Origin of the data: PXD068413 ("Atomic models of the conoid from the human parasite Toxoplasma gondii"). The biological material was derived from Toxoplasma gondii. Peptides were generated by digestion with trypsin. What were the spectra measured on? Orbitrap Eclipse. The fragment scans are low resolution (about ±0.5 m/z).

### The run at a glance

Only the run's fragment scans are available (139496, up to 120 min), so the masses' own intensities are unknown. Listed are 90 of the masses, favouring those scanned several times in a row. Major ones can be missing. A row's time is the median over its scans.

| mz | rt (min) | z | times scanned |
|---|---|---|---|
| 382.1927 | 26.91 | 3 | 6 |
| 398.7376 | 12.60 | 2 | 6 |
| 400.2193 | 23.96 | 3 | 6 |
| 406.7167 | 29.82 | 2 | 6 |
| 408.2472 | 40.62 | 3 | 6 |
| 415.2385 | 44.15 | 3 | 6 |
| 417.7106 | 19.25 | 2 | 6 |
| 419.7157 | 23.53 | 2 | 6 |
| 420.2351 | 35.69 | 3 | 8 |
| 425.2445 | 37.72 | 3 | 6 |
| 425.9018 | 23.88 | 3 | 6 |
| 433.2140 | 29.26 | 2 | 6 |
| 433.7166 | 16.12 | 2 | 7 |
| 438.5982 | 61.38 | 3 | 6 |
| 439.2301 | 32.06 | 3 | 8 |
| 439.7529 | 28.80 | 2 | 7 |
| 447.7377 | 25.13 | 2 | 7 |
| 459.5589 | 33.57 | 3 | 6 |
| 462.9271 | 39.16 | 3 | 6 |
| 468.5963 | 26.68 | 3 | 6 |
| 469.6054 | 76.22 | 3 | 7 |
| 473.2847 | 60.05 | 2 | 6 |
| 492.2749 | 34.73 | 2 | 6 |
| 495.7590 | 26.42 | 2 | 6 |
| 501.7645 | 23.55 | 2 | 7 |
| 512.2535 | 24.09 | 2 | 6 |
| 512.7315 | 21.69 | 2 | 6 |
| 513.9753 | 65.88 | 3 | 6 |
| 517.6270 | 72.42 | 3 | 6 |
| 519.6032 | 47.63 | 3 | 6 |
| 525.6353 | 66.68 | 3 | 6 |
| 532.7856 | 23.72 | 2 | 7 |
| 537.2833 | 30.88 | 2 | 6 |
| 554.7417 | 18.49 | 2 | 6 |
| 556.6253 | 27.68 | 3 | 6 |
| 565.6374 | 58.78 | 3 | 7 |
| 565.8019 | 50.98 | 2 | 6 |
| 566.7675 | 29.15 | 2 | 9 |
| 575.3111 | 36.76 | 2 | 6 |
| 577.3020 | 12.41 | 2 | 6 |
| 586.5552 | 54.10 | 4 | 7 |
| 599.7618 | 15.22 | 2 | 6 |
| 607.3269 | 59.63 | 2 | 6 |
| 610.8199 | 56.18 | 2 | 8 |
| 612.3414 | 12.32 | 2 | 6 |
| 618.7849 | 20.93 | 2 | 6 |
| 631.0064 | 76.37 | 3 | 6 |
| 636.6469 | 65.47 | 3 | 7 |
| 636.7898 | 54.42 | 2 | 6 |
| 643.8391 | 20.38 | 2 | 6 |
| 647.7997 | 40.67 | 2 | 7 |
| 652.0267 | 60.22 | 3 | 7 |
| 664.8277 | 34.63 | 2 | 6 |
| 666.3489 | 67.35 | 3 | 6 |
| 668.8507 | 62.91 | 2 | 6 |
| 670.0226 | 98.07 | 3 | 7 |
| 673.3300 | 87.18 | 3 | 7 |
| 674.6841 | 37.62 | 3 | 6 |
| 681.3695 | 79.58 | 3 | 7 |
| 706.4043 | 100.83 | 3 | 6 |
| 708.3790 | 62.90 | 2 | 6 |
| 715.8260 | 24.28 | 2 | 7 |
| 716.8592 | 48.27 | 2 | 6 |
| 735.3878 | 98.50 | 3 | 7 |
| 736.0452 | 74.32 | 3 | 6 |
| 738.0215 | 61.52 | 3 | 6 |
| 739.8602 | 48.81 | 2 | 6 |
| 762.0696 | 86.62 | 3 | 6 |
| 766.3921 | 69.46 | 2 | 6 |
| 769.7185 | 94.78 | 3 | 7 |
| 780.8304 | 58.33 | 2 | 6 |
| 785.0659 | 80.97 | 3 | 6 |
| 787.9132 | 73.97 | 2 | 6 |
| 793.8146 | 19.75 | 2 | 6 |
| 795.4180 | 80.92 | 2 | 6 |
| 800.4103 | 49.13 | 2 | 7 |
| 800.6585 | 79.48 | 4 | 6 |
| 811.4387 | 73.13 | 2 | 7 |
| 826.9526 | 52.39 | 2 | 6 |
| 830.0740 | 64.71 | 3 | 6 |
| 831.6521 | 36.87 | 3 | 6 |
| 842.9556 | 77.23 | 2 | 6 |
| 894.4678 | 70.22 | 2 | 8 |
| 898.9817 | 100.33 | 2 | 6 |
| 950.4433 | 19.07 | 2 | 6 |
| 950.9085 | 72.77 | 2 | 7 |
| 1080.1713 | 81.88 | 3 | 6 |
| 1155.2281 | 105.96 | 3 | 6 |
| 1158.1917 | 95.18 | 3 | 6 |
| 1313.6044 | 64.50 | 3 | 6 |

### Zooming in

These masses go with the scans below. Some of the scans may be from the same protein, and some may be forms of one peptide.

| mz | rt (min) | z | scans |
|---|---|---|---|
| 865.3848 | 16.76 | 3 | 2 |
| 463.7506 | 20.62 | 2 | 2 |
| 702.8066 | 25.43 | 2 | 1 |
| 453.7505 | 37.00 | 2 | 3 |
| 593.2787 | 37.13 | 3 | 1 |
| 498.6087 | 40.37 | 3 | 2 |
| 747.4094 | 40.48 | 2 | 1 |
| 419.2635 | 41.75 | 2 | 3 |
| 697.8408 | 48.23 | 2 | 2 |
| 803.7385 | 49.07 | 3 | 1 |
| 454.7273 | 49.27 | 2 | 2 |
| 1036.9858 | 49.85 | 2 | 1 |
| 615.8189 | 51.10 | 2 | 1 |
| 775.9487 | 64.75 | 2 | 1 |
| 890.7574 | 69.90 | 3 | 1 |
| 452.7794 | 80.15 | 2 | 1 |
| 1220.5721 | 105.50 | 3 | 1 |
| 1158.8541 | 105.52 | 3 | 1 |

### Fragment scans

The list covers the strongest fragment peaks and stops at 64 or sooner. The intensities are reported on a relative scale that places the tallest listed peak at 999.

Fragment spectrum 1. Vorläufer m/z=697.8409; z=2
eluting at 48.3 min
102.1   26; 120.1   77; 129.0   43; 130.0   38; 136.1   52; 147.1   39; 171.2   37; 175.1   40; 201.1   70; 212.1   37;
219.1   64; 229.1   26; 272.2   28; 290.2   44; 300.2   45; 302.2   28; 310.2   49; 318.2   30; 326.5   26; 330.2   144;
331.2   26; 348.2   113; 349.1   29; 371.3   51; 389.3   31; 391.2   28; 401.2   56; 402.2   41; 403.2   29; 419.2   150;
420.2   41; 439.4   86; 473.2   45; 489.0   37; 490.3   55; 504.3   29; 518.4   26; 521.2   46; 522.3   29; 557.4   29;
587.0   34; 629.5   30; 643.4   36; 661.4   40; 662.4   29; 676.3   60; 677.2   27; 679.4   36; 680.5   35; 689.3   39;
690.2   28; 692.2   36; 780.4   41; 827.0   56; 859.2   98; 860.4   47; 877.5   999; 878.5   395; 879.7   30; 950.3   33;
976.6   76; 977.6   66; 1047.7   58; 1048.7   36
First choice: EAFAVPTSC(cam)VASR [very high]
Protein: Transmembrane protein (TGME49_217530, S8EN88)
Peak identities: a(1) 102.1; imm F 120.1; y(1) 175.1; b(2) 201.1; b(3)-H2O 330.2; b(3) 348.2; a(4) 391.2; b(4)-H2O 401.2; b(4) 419.2; b(4)+i 420.2; y(8)^2 439.4; a(5) 490.3; b(5) 518.4; y(6)-H2O 661.4; y(6) 679.4; y(7) 780.4; y(8)-NH3 860.4; y(8) 877.5; y(8)+i 878.5; y(9) 976.6; y(10) 1047.7; y(10)+i 1048.7

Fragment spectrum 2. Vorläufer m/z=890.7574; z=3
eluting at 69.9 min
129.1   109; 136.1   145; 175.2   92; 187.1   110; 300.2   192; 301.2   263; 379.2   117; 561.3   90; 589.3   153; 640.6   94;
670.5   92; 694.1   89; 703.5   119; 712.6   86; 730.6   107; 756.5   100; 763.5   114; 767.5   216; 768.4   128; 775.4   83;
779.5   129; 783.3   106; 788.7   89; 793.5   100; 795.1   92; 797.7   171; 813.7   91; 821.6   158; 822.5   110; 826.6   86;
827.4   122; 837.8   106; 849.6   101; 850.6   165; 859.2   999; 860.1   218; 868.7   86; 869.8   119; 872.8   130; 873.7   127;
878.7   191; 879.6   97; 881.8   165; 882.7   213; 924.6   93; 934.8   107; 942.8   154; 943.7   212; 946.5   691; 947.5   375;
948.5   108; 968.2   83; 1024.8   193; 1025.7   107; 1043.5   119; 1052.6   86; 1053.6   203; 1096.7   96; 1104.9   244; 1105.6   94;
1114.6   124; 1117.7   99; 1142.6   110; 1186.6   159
First choice: GELYC(cam)YENGPTGLVTLKEDTEPGK [high]
Protein: Lsm12, putative (TGME49_232720, A0A125YLI2)
Peak identities: y(1)-H2O 129.1; imm Y 136.1; b(2) 187.1; b(3) 300.2; y(3) 301.2; y(13)^2 694.1; y(7) 775.4; y(16)^2 821.6; y(17)^2 878.7; y(18)^2 942.8; y(19)^2 1024.8; y(20)^2 1104.9; y(10) 1117.7

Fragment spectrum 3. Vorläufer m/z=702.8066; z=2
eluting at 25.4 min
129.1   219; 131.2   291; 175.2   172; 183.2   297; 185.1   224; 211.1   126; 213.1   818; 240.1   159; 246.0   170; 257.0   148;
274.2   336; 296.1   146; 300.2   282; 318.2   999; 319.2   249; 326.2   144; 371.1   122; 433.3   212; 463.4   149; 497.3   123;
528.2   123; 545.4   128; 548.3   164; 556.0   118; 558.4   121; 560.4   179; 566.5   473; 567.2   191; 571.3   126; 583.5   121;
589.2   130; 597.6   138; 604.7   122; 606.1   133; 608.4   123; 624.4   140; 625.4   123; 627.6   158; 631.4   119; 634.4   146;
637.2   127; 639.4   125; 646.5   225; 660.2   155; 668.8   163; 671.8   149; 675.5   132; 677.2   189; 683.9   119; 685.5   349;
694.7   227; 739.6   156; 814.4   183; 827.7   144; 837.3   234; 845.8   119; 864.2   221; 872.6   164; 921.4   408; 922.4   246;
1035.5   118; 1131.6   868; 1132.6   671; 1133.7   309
First choice: LC(cam)PIDEEDSGNR [very high]
Protein: OST3/OST6 family protein (TGME49_295090, A0A125YXC4)
Peak identities: y(1) 175.2; b(2) 274.2; b(3) 371.1; y(4) 433.3; y(5) 548.3; y(10)^2 566.5; a(5) 571.3; y(11)^2 646.5; y(6) 677.2; y(8) 921.4; y(8)+i 922.4; y(10) 1131.6; y(10)+i 1132.6

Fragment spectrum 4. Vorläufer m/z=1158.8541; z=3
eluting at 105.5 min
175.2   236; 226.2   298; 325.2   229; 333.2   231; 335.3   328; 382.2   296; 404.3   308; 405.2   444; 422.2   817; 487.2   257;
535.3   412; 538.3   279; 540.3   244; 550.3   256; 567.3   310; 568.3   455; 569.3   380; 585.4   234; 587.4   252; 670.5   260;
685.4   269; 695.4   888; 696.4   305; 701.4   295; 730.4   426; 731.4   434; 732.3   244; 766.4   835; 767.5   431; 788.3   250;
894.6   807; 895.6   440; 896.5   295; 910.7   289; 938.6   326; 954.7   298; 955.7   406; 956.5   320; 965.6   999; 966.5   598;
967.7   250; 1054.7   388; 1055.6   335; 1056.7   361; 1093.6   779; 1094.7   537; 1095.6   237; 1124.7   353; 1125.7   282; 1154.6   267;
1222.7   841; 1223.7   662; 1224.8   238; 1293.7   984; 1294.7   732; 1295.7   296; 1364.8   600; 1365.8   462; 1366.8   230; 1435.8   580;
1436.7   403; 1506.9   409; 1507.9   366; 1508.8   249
First choice: no reliable match

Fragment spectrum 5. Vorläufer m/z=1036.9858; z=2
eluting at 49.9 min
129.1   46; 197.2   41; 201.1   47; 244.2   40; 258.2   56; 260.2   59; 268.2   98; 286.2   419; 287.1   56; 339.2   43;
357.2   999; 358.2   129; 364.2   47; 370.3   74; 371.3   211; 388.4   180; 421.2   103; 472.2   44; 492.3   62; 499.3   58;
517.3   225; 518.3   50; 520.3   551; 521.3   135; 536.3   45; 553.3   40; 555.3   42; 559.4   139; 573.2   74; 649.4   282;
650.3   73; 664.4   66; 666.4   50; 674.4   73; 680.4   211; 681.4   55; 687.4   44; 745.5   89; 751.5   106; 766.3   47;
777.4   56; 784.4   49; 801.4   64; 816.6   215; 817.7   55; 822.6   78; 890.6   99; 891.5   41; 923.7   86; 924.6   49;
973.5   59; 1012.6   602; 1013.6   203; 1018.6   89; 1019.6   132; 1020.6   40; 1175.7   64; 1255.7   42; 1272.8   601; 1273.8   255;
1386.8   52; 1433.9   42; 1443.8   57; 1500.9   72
First choice: DLGADTGGNPYPVAADQQQR [very high]
Protein: Transmembrane protein (TGME49_310210, A0A125YJ13)
Peak identities: a(2) 201.1; a(3) 258.2; b(3)-H2O 268.2; b(3) 286.2; b(4)-H2O 339.2; b(4) 357.2; b(4)+i 358.2; b(5) 472.2; b(6)-H2O 555.3; y(4) 559.4; b(6) 573.2; y(5) 674.4; b(8) 687.4; y(6) 745.5; b(9)-NH3 784.4; b(9) 801.4; y(7) 816.6; y(7)+i 817.7; y(9) 1012.6; y(9)+i 1013.6; y(10) 1175.7; y(11)-NH3 1255.7; y(11) 1272.8; y(11)+i 1273.8; y(12) 1386.8; y(13) 1443.8; y(14) 1500.9

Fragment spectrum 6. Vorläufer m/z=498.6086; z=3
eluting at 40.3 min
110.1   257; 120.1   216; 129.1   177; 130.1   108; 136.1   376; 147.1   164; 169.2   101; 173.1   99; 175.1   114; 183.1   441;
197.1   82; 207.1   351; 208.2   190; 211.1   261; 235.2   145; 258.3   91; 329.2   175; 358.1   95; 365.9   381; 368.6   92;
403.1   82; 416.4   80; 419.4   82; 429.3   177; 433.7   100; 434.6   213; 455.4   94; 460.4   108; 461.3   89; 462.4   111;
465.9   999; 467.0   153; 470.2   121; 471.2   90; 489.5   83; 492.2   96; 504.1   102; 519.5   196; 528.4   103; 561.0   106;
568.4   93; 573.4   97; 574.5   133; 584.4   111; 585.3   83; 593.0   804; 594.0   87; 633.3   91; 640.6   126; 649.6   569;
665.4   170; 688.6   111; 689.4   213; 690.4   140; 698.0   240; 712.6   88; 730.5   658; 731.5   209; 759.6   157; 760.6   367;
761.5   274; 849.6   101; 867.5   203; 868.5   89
First choice: VPLFAVHPETQQK [very high]
Protein: OST3/OST6 family protein (TGME49_295090, A0A125YXC4)
Peak identities: imm H 110.1; imm F 120.1; y(1) 147.1; a(2) 169.2; b(2) 197.1; y(6)^2 365.9; y(3) 403.1; y(7)^2 434.6; y(12)^3 465.9; y(9)^2 519.5; b(5) 528.4; y(10)^2 593.0; y(5) 633.3; y(11)^2 649.6; y(12)^2 698.0; y(6) 730.5; y(6)+i 731.5; y(7) 867.5; y(7)+i 868.5

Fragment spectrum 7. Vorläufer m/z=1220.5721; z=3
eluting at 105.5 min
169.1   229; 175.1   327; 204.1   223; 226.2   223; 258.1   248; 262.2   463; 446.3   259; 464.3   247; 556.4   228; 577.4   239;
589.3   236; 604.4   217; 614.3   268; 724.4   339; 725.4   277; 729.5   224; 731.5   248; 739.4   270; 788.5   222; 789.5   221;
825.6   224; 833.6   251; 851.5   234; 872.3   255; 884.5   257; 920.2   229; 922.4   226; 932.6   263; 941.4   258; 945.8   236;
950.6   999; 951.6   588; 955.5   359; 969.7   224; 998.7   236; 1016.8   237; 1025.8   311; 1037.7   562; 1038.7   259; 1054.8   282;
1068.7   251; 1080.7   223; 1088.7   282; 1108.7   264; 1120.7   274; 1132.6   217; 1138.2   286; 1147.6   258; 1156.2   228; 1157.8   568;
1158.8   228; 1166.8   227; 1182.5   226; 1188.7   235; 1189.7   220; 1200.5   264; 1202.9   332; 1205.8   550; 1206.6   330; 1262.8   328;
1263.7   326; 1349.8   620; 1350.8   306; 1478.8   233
First choice: VSSSALSPC(cam)PFSFWGPTSSSLQSGPASPEFLSDSR [high]
Protein: Ubiquitin conjugating enzyme E2, putative (TGME49_295990, A0A125YI13)
Peak identities: y(1) 175.1; y(2) 262.2; y(4)-H2O 446.3; y(4) 464.3; y(5) 577.4; y(6) 724.4; b(8) 729.5; y(8)-H2O 932.6; y(8) 950.6; y(8)+i 951.6; y(20)-H2O^2 1016.8; y(20)^2 1025.8; y(9) 1037.7; y(9)+i 1038.7; y(10) 1108.7; y(22)-H2O^2 1138.2; b(22)^2 1156.2; y(11)-NH3 1188.7; y(11)-NH3+i 1189.7; y(11) 1205.8; y(11)+i 1206.6; y(12) 1262.8; y(12)+i 1263.7; y(13) 1349.8; y(13)+i 1350.8

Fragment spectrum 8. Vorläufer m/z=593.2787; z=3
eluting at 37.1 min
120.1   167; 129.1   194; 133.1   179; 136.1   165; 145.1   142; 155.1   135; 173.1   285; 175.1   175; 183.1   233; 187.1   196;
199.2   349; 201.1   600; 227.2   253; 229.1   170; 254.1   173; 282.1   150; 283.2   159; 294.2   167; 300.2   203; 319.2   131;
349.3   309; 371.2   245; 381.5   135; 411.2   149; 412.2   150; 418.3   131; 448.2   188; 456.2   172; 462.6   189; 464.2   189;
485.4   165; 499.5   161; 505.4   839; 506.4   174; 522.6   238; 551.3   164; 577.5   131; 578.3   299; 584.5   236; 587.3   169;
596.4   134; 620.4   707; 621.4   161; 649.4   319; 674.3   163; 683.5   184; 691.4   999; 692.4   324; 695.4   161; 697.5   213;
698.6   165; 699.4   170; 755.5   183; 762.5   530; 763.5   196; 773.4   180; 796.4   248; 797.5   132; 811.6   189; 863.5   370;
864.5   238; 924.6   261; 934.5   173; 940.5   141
First choice: EAVESAEGAATAADGVSSR [very high]
Protein: Lsm12, putative (TGME49_232720, A0A125YLI2)
Peak identities: y(1) or y(3)^2 175.1; b(2) 201.1; b(3) 300.2; y(3) 349.3; y(4) 448.2; y(5) 505.4; y(5)+i 506.4; y(13)^2 596.4; y(6) 620.4; y(6)+i 621.4; y(7) 691.4; y(7)+i 692.4; y(8) 762.5; y(8)+i 763.5; b(8) 773.4; y(9) 863.5; y(9)+i 864.5; y(10) 934.5

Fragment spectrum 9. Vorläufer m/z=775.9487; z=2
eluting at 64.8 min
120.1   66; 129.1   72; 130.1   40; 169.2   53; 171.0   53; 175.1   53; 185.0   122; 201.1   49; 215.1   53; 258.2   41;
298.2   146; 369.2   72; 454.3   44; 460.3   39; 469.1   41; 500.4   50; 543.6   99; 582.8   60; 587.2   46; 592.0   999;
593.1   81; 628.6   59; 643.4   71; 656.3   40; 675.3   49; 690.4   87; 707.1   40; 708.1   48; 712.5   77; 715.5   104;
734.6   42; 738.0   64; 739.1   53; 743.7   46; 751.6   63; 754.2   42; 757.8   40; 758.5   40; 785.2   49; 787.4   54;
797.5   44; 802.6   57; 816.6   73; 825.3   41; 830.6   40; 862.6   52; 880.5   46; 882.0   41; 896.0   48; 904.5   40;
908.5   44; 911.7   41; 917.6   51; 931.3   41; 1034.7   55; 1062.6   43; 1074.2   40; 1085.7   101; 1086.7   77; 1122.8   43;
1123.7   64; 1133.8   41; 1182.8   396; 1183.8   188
First choice: IALAPPTATPLAASTR [high]
Protein: Transmembrane protein (TGME49_285500, S8FBQ7)
Peak identities: y(1) 175.1; b(2) 185.0; y(2)-H2O 258.2; b(3) 298.2; b(4) 369.2; y(11)^2 543.6; y(12)^2 592.0; y(7) 715.5; y(8) 816.6; y(11) 1085.7; y(11)+i 1086.7; y(12) 1182.8; y(12)+i 1183.8

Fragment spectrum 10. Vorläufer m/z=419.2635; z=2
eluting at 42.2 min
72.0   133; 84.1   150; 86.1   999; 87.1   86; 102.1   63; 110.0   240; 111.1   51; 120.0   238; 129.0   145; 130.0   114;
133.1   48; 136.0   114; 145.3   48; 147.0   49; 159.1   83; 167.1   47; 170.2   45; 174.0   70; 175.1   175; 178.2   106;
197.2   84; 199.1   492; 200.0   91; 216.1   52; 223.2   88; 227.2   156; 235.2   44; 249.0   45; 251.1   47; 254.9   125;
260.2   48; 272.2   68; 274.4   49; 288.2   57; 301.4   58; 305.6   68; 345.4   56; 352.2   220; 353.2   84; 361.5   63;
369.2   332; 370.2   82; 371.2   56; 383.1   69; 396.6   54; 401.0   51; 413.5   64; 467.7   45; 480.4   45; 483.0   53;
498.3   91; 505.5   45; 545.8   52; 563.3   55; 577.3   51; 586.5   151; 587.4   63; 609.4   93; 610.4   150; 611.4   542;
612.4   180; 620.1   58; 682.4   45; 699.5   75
First choice: LILEPPR [high]
Protein: Transmembrane protein (TGME49_310210, A0A125YJ13)
Peak identities: y(1) 175.1; a(2) 199.1; b(2) 227.2; y(2) 272.2; y(3)-NH3 352.2; y(3) 369.2; y(3)+i 370.2; y(4)-H2O 480.4; y(4) 498.3; y(5) 611.4; y(5)+i 612.4

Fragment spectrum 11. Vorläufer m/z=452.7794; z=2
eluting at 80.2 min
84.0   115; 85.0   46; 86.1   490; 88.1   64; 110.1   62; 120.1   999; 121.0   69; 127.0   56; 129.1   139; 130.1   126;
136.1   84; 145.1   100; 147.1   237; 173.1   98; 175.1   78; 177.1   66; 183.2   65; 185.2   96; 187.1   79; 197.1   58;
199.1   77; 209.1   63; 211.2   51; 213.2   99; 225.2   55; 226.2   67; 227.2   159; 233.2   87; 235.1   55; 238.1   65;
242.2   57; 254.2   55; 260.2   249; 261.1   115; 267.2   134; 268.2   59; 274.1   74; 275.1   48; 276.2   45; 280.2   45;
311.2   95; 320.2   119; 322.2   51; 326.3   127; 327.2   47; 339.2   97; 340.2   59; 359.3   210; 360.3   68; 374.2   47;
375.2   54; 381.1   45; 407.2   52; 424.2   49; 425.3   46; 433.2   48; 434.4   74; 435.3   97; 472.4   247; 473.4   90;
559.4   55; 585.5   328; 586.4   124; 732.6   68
First choice: DGFLIVLK [very high]
Protein: Transmembrane protein (TGME49_310210, A0A125YJ13)
Peak identities: imm L/I 86.1; a(1) 88.1; imm F 120.1; y(1)-H2O 129.1; a(2) 145.1; y(1) 147.1; b(2) 173.1; y(2) 260.2; b(3) 320.2; y(3) 359.3; y(3)+i 360.3; b(4) 433.2; y(4) 472.4; y(4)+i 473.4; y(5) 585.5; y(5)+i 586.4; y(6) 732.6

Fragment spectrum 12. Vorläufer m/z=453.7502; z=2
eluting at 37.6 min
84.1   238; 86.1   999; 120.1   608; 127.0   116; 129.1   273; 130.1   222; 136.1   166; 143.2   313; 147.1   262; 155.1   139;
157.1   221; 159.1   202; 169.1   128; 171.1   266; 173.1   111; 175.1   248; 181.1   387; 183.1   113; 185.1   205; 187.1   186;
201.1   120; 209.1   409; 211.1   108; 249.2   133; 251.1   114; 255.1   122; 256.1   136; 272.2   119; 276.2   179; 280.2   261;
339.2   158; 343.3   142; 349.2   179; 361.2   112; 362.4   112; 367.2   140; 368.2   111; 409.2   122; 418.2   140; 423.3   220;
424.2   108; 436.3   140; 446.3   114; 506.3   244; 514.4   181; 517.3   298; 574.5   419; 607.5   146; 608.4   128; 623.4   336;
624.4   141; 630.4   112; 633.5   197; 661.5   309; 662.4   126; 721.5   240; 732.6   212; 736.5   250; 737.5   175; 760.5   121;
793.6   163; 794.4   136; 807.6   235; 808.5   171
First choice: VAIAEFEK [very high]
Protein: Lsm12, putative (TGME49_232720, A0A125YLI2)
Peak identities: imm L/I 86.1; imm F 120.1; a(2) 143.2; y(1) 147.1; b(2) 171.1; y(2) 276.2; y(3) 423.3; y(5) 623.4; y(5)+i 624.4; y(6) 736.5; b(7) 760.5; y(7) 807.6

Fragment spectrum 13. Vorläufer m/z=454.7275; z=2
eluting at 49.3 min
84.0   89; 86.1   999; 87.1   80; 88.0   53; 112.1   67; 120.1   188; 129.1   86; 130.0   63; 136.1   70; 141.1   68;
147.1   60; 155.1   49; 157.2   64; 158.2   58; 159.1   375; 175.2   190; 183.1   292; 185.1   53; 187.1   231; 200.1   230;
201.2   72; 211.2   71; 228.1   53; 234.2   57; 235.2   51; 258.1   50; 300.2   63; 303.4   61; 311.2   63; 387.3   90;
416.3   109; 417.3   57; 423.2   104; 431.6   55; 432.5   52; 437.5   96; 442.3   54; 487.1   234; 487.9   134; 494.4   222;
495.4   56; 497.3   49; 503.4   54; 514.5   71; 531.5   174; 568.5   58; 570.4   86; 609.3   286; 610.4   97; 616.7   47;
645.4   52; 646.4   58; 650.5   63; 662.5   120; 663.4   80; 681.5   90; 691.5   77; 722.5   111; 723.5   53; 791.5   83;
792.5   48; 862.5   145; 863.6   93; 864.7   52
First choice: DALDAFTR [very high]
Protein: OST3/OST6 family protein (TGME49_295090, A0A125YXC4)
Peak identities: imm L/I 86.1; imm F 120.1; y(1)-H2O 157.2; a(2) 159.1; y(1) 175.2; b(2) 187.1; y(2)-H2O 258.1; b(3) 300.2; y(3) 423.2; y(4) 494.4; y(4)+i 495.4; y(5) 609.3; y(5)+i 610.4; y(6) 722.5; y(6)+i 723.5

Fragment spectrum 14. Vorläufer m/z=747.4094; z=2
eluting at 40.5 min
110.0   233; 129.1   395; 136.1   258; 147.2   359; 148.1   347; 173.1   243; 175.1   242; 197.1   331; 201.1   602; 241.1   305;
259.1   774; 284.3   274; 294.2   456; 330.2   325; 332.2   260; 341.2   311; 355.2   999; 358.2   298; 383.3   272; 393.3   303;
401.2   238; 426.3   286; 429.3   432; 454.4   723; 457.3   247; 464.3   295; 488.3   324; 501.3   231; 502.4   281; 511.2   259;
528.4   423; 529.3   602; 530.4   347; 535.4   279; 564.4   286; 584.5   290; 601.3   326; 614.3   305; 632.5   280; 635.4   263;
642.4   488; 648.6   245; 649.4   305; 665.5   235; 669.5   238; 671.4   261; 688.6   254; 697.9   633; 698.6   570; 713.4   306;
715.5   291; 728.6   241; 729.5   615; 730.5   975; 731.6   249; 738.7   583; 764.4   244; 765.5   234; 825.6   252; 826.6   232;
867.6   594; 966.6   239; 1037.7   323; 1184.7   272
Same neutral mass as scan 6, at another charge and at about the same time. Shared peaks include that scan's b(2), b(5), y(1), y(6), y(7), y(11)^2 and y(12)^2.
First choice: VPLFAVHPETQQK [very high]
Protein: OST3/OST6 family protein (TGME49_295090, A0A125YXC4)
Peak identities: imm H 110.0; y(1) 147.2; b(2) 197.1; b(4) 457.3; b(5) 528.4; y(11)^2 649.4; y(12)^2 697.9; y(6) 730.5; y(6)+i 731.6; p-H2O^2 738.7; b(7) 764.4; y(7) 867.6; y(8) 966.6; y(9) 1037.7; y(10) 1184.7

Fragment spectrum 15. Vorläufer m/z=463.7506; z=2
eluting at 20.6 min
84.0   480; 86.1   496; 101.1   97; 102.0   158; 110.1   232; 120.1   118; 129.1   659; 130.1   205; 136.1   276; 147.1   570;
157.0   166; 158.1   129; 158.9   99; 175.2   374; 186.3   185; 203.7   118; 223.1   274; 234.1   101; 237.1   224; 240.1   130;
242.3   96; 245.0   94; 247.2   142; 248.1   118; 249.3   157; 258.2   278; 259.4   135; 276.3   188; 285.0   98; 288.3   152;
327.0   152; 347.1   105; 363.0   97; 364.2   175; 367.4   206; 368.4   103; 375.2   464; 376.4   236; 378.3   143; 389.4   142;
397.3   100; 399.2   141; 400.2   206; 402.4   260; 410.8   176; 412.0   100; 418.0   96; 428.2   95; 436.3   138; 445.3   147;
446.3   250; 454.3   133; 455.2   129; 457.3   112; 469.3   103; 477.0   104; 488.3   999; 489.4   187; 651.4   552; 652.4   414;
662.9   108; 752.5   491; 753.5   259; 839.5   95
First choice: SSTYLVTR [very high]
Protein: Transmembrane protein (TGME49_217530, S8EN88)
Peak identities: imm L/I 86.1; imm Y 136.1; a(2) 147.1; y(1) or b(2) 175.2; b(3)-H2O or y(2)-H2O 258.2; y(2) or b(3) 276.3; y(3) 375.2; y(4) 488.3; y(4)+i 489.4; y(5) 651.4; y(6) 752.5; y(6)+i 753.5; y(7) 839.5

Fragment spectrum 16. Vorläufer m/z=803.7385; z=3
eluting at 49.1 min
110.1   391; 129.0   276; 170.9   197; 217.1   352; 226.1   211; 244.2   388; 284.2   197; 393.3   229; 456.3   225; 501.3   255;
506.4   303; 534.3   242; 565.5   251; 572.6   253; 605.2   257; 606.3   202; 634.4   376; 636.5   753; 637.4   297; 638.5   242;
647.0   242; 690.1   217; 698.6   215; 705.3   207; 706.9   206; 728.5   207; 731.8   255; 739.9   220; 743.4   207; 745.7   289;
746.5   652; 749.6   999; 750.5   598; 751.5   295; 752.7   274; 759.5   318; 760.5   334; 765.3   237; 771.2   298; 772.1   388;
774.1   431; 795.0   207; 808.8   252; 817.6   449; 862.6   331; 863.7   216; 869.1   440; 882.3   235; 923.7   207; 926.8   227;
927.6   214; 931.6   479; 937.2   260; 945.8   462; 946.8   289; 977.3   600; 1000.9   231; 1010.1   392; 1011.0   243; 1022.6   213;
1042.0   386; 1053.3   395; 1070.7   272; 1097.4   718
First choice: no peptide assigned

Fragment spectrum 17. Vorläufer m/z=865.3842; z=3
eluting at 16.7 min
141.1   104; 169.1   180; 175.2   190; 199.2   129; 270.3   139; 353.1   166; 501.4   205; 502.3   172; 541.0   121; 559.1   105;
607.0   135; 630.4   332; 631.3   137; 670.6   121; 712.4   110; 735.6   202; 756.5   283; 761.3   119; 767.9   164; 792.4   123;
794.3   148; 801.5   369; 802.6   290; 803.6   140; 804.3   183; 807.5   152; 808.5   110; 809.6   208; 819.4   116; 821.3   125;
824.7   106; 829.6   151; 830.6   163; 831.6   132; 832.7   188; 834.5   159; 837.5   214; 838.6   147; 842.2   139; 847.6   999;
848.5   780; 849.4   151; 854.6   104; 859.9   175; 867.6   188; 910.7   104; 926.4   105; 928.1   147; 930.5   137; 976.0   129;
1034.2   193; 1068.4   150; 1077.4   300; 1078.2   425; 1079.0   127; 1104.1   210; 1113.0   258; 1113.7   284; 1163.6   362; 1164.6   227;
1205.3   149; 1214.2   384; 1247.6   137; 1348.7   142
First choice: APTTASVDEHTHTSNDANDEPATGR [high]
Protein: Ubiquitin conjugating enzyme E2, putative (TGME49_295990, A0A125YI13)
Peak identities: a(2) 141.1; b(2) 169.1; y(1) 175.2; b(3) 270.3; y(5) 501.4; y(6) 630.4; y(6)+i 631.3; y(23)^3 809.6; y(17)^2 926.4; y(9) 930.5; y(20)^2 1077.4; b(12) 1247.6; b(13) 1348.7

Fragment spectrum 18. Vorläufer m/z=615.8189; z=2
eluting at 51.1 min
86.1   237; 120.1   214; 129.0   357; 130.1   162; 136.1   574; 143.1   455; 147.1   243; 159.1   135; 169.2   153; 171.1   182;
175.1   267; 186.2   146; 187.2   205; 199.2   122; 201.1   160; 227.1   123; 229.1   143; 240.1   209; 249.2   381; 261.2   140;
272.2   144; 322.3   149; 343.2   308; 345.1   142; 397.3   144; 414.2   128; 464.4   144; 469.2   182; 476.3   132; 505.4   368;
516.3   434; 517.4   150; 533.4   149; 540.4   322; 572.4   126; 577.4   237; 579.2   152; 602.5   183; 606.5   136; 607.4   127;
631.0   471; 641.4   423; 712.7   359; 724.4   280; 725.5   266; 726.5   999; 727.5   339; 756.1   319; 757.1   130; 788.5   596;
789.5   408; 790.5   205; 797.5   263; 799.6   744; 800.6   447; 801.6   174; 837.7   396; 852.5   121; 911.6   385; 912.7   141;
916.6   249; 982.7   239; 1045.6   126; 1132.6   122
First choice: M(ox)TANAPLPFPR [very high]
Protein: OST3/OST6 family protein (TGME49_295090, A0A125YXC4)
Peak identities: imm L/I 86.1; y(1) 175.1; b(2) 249.2; y(2) 272.2; y(4) 516.3; y(4)+i 517.4; b(6) 602.5; y(6) 726.5; y(6)+i 727.5; y(7) 797.5; y(8) 911.6; y(8)+i 912.7; y(9) 982.7

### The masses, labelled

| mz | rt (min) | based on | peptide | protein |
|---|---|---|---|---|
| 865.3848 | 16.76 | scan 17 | APTTASVDEHTHTSNDANDEPATGR | Ubiquitin conjugating enzyme E2, putative (A0A125YI13) |
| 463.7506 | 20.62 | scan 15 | SSTYLVTR | Transmembrane protein (S8EN88) |
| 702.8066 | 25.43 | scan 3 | LC(cam)PIDEEDSGNR | OST3/OST6 family protein (A0A125YXC4) |
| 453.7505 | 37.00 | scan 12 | VAIAEFEK | Lsm12, putative (A0A125YLI2) |
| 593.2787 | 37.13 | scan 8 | EAVESAEGAATAADGVSSR | Lsm12, putative (A0A125YLI2) |
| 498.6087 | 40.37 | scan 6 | VPLFAVHPETQQK | OST3/OST6 family protein (A0A125YXC4) |
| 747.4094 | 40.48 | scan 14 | VPLFAVHPETQQK | OST3/OST6 family protein (A0A125YXC4) |
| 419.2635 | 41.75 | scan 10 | LILEPPR | Transmembrane protein (A0A125YJ13) |
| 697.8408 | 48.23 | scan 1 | EAFAVPTSC(cam)VASR | Transmembrane protein (S8EN88) |
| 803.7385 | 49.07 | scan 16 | unassigned | - |
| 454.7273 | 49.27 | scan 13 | DALDAFTR | OST3/OST6 family protein (A0A125YXC4) |
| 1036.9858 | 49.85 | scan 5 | DLGADTGGNPYPVAADQQQR | Transmembrane protein (A0A125YJ13) |
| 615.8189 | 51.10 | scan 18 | M(ox)TANAPLPFPR | OST3/OST6 family protein (A0A125YXC4) |
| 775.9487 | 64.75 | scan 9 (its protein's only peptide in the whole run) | IALAPPTATPLAASTR | Transmembrane protein (S8FBQ7) (rests on one peptide) |
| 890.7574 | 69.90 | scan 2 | GELYC(cam)YENGPTGLVTLKEDTEPGK | Lsm12, putative (A0A125YLI2) |
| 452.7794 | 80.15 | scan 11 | DGFLIVLK | Transmembrane protein (A0A125YJ13) |
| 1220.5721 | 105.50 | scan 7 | VSSSALSPC(cam)PFSFWGPTSSSLQSGPASPEFLSDSR | Ubiquitin conjugating enzyme E2, putative (A0A125YI13) |
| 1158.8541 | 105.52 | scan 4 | unassigned | - |

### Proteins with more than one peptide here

- Scans 1 and 15: 2 peptides of Transmembrane protein (TGME49_217530, S8EN88). These scans cover residues 386-406 of its 577 residues.
- Scans 2, 8 and 12: 3 peptides of Lsm12, putative (TGME49_232720, A0A125YLI2). These scans cover residues 45-68, 112-119 and 229-247 of its 249 residues.
- Scans 3, 6, 13, 14 and 18: 4 peptides of OST3/OST6 family protein (TGME49_295090, A0A125YXC4). These scans cover residues 293-300, 390-400, 495-507 and 579-590 of its 735 residues.
- Scans 5, 10 and 11: 3 peptides of Transmembrane protein (TGME49_310210, A0A125YJ13). These scans cover residues 375-382, 692-698 and 763-782 of its 788 residues.
- Scans 7 and 17: 2 peptides of Ubiquitin conjugating enzyme E2, putative (TGME49_295990, A0A125YI13). These scans cover residues 202-236 and 319-343 of its 641 residues.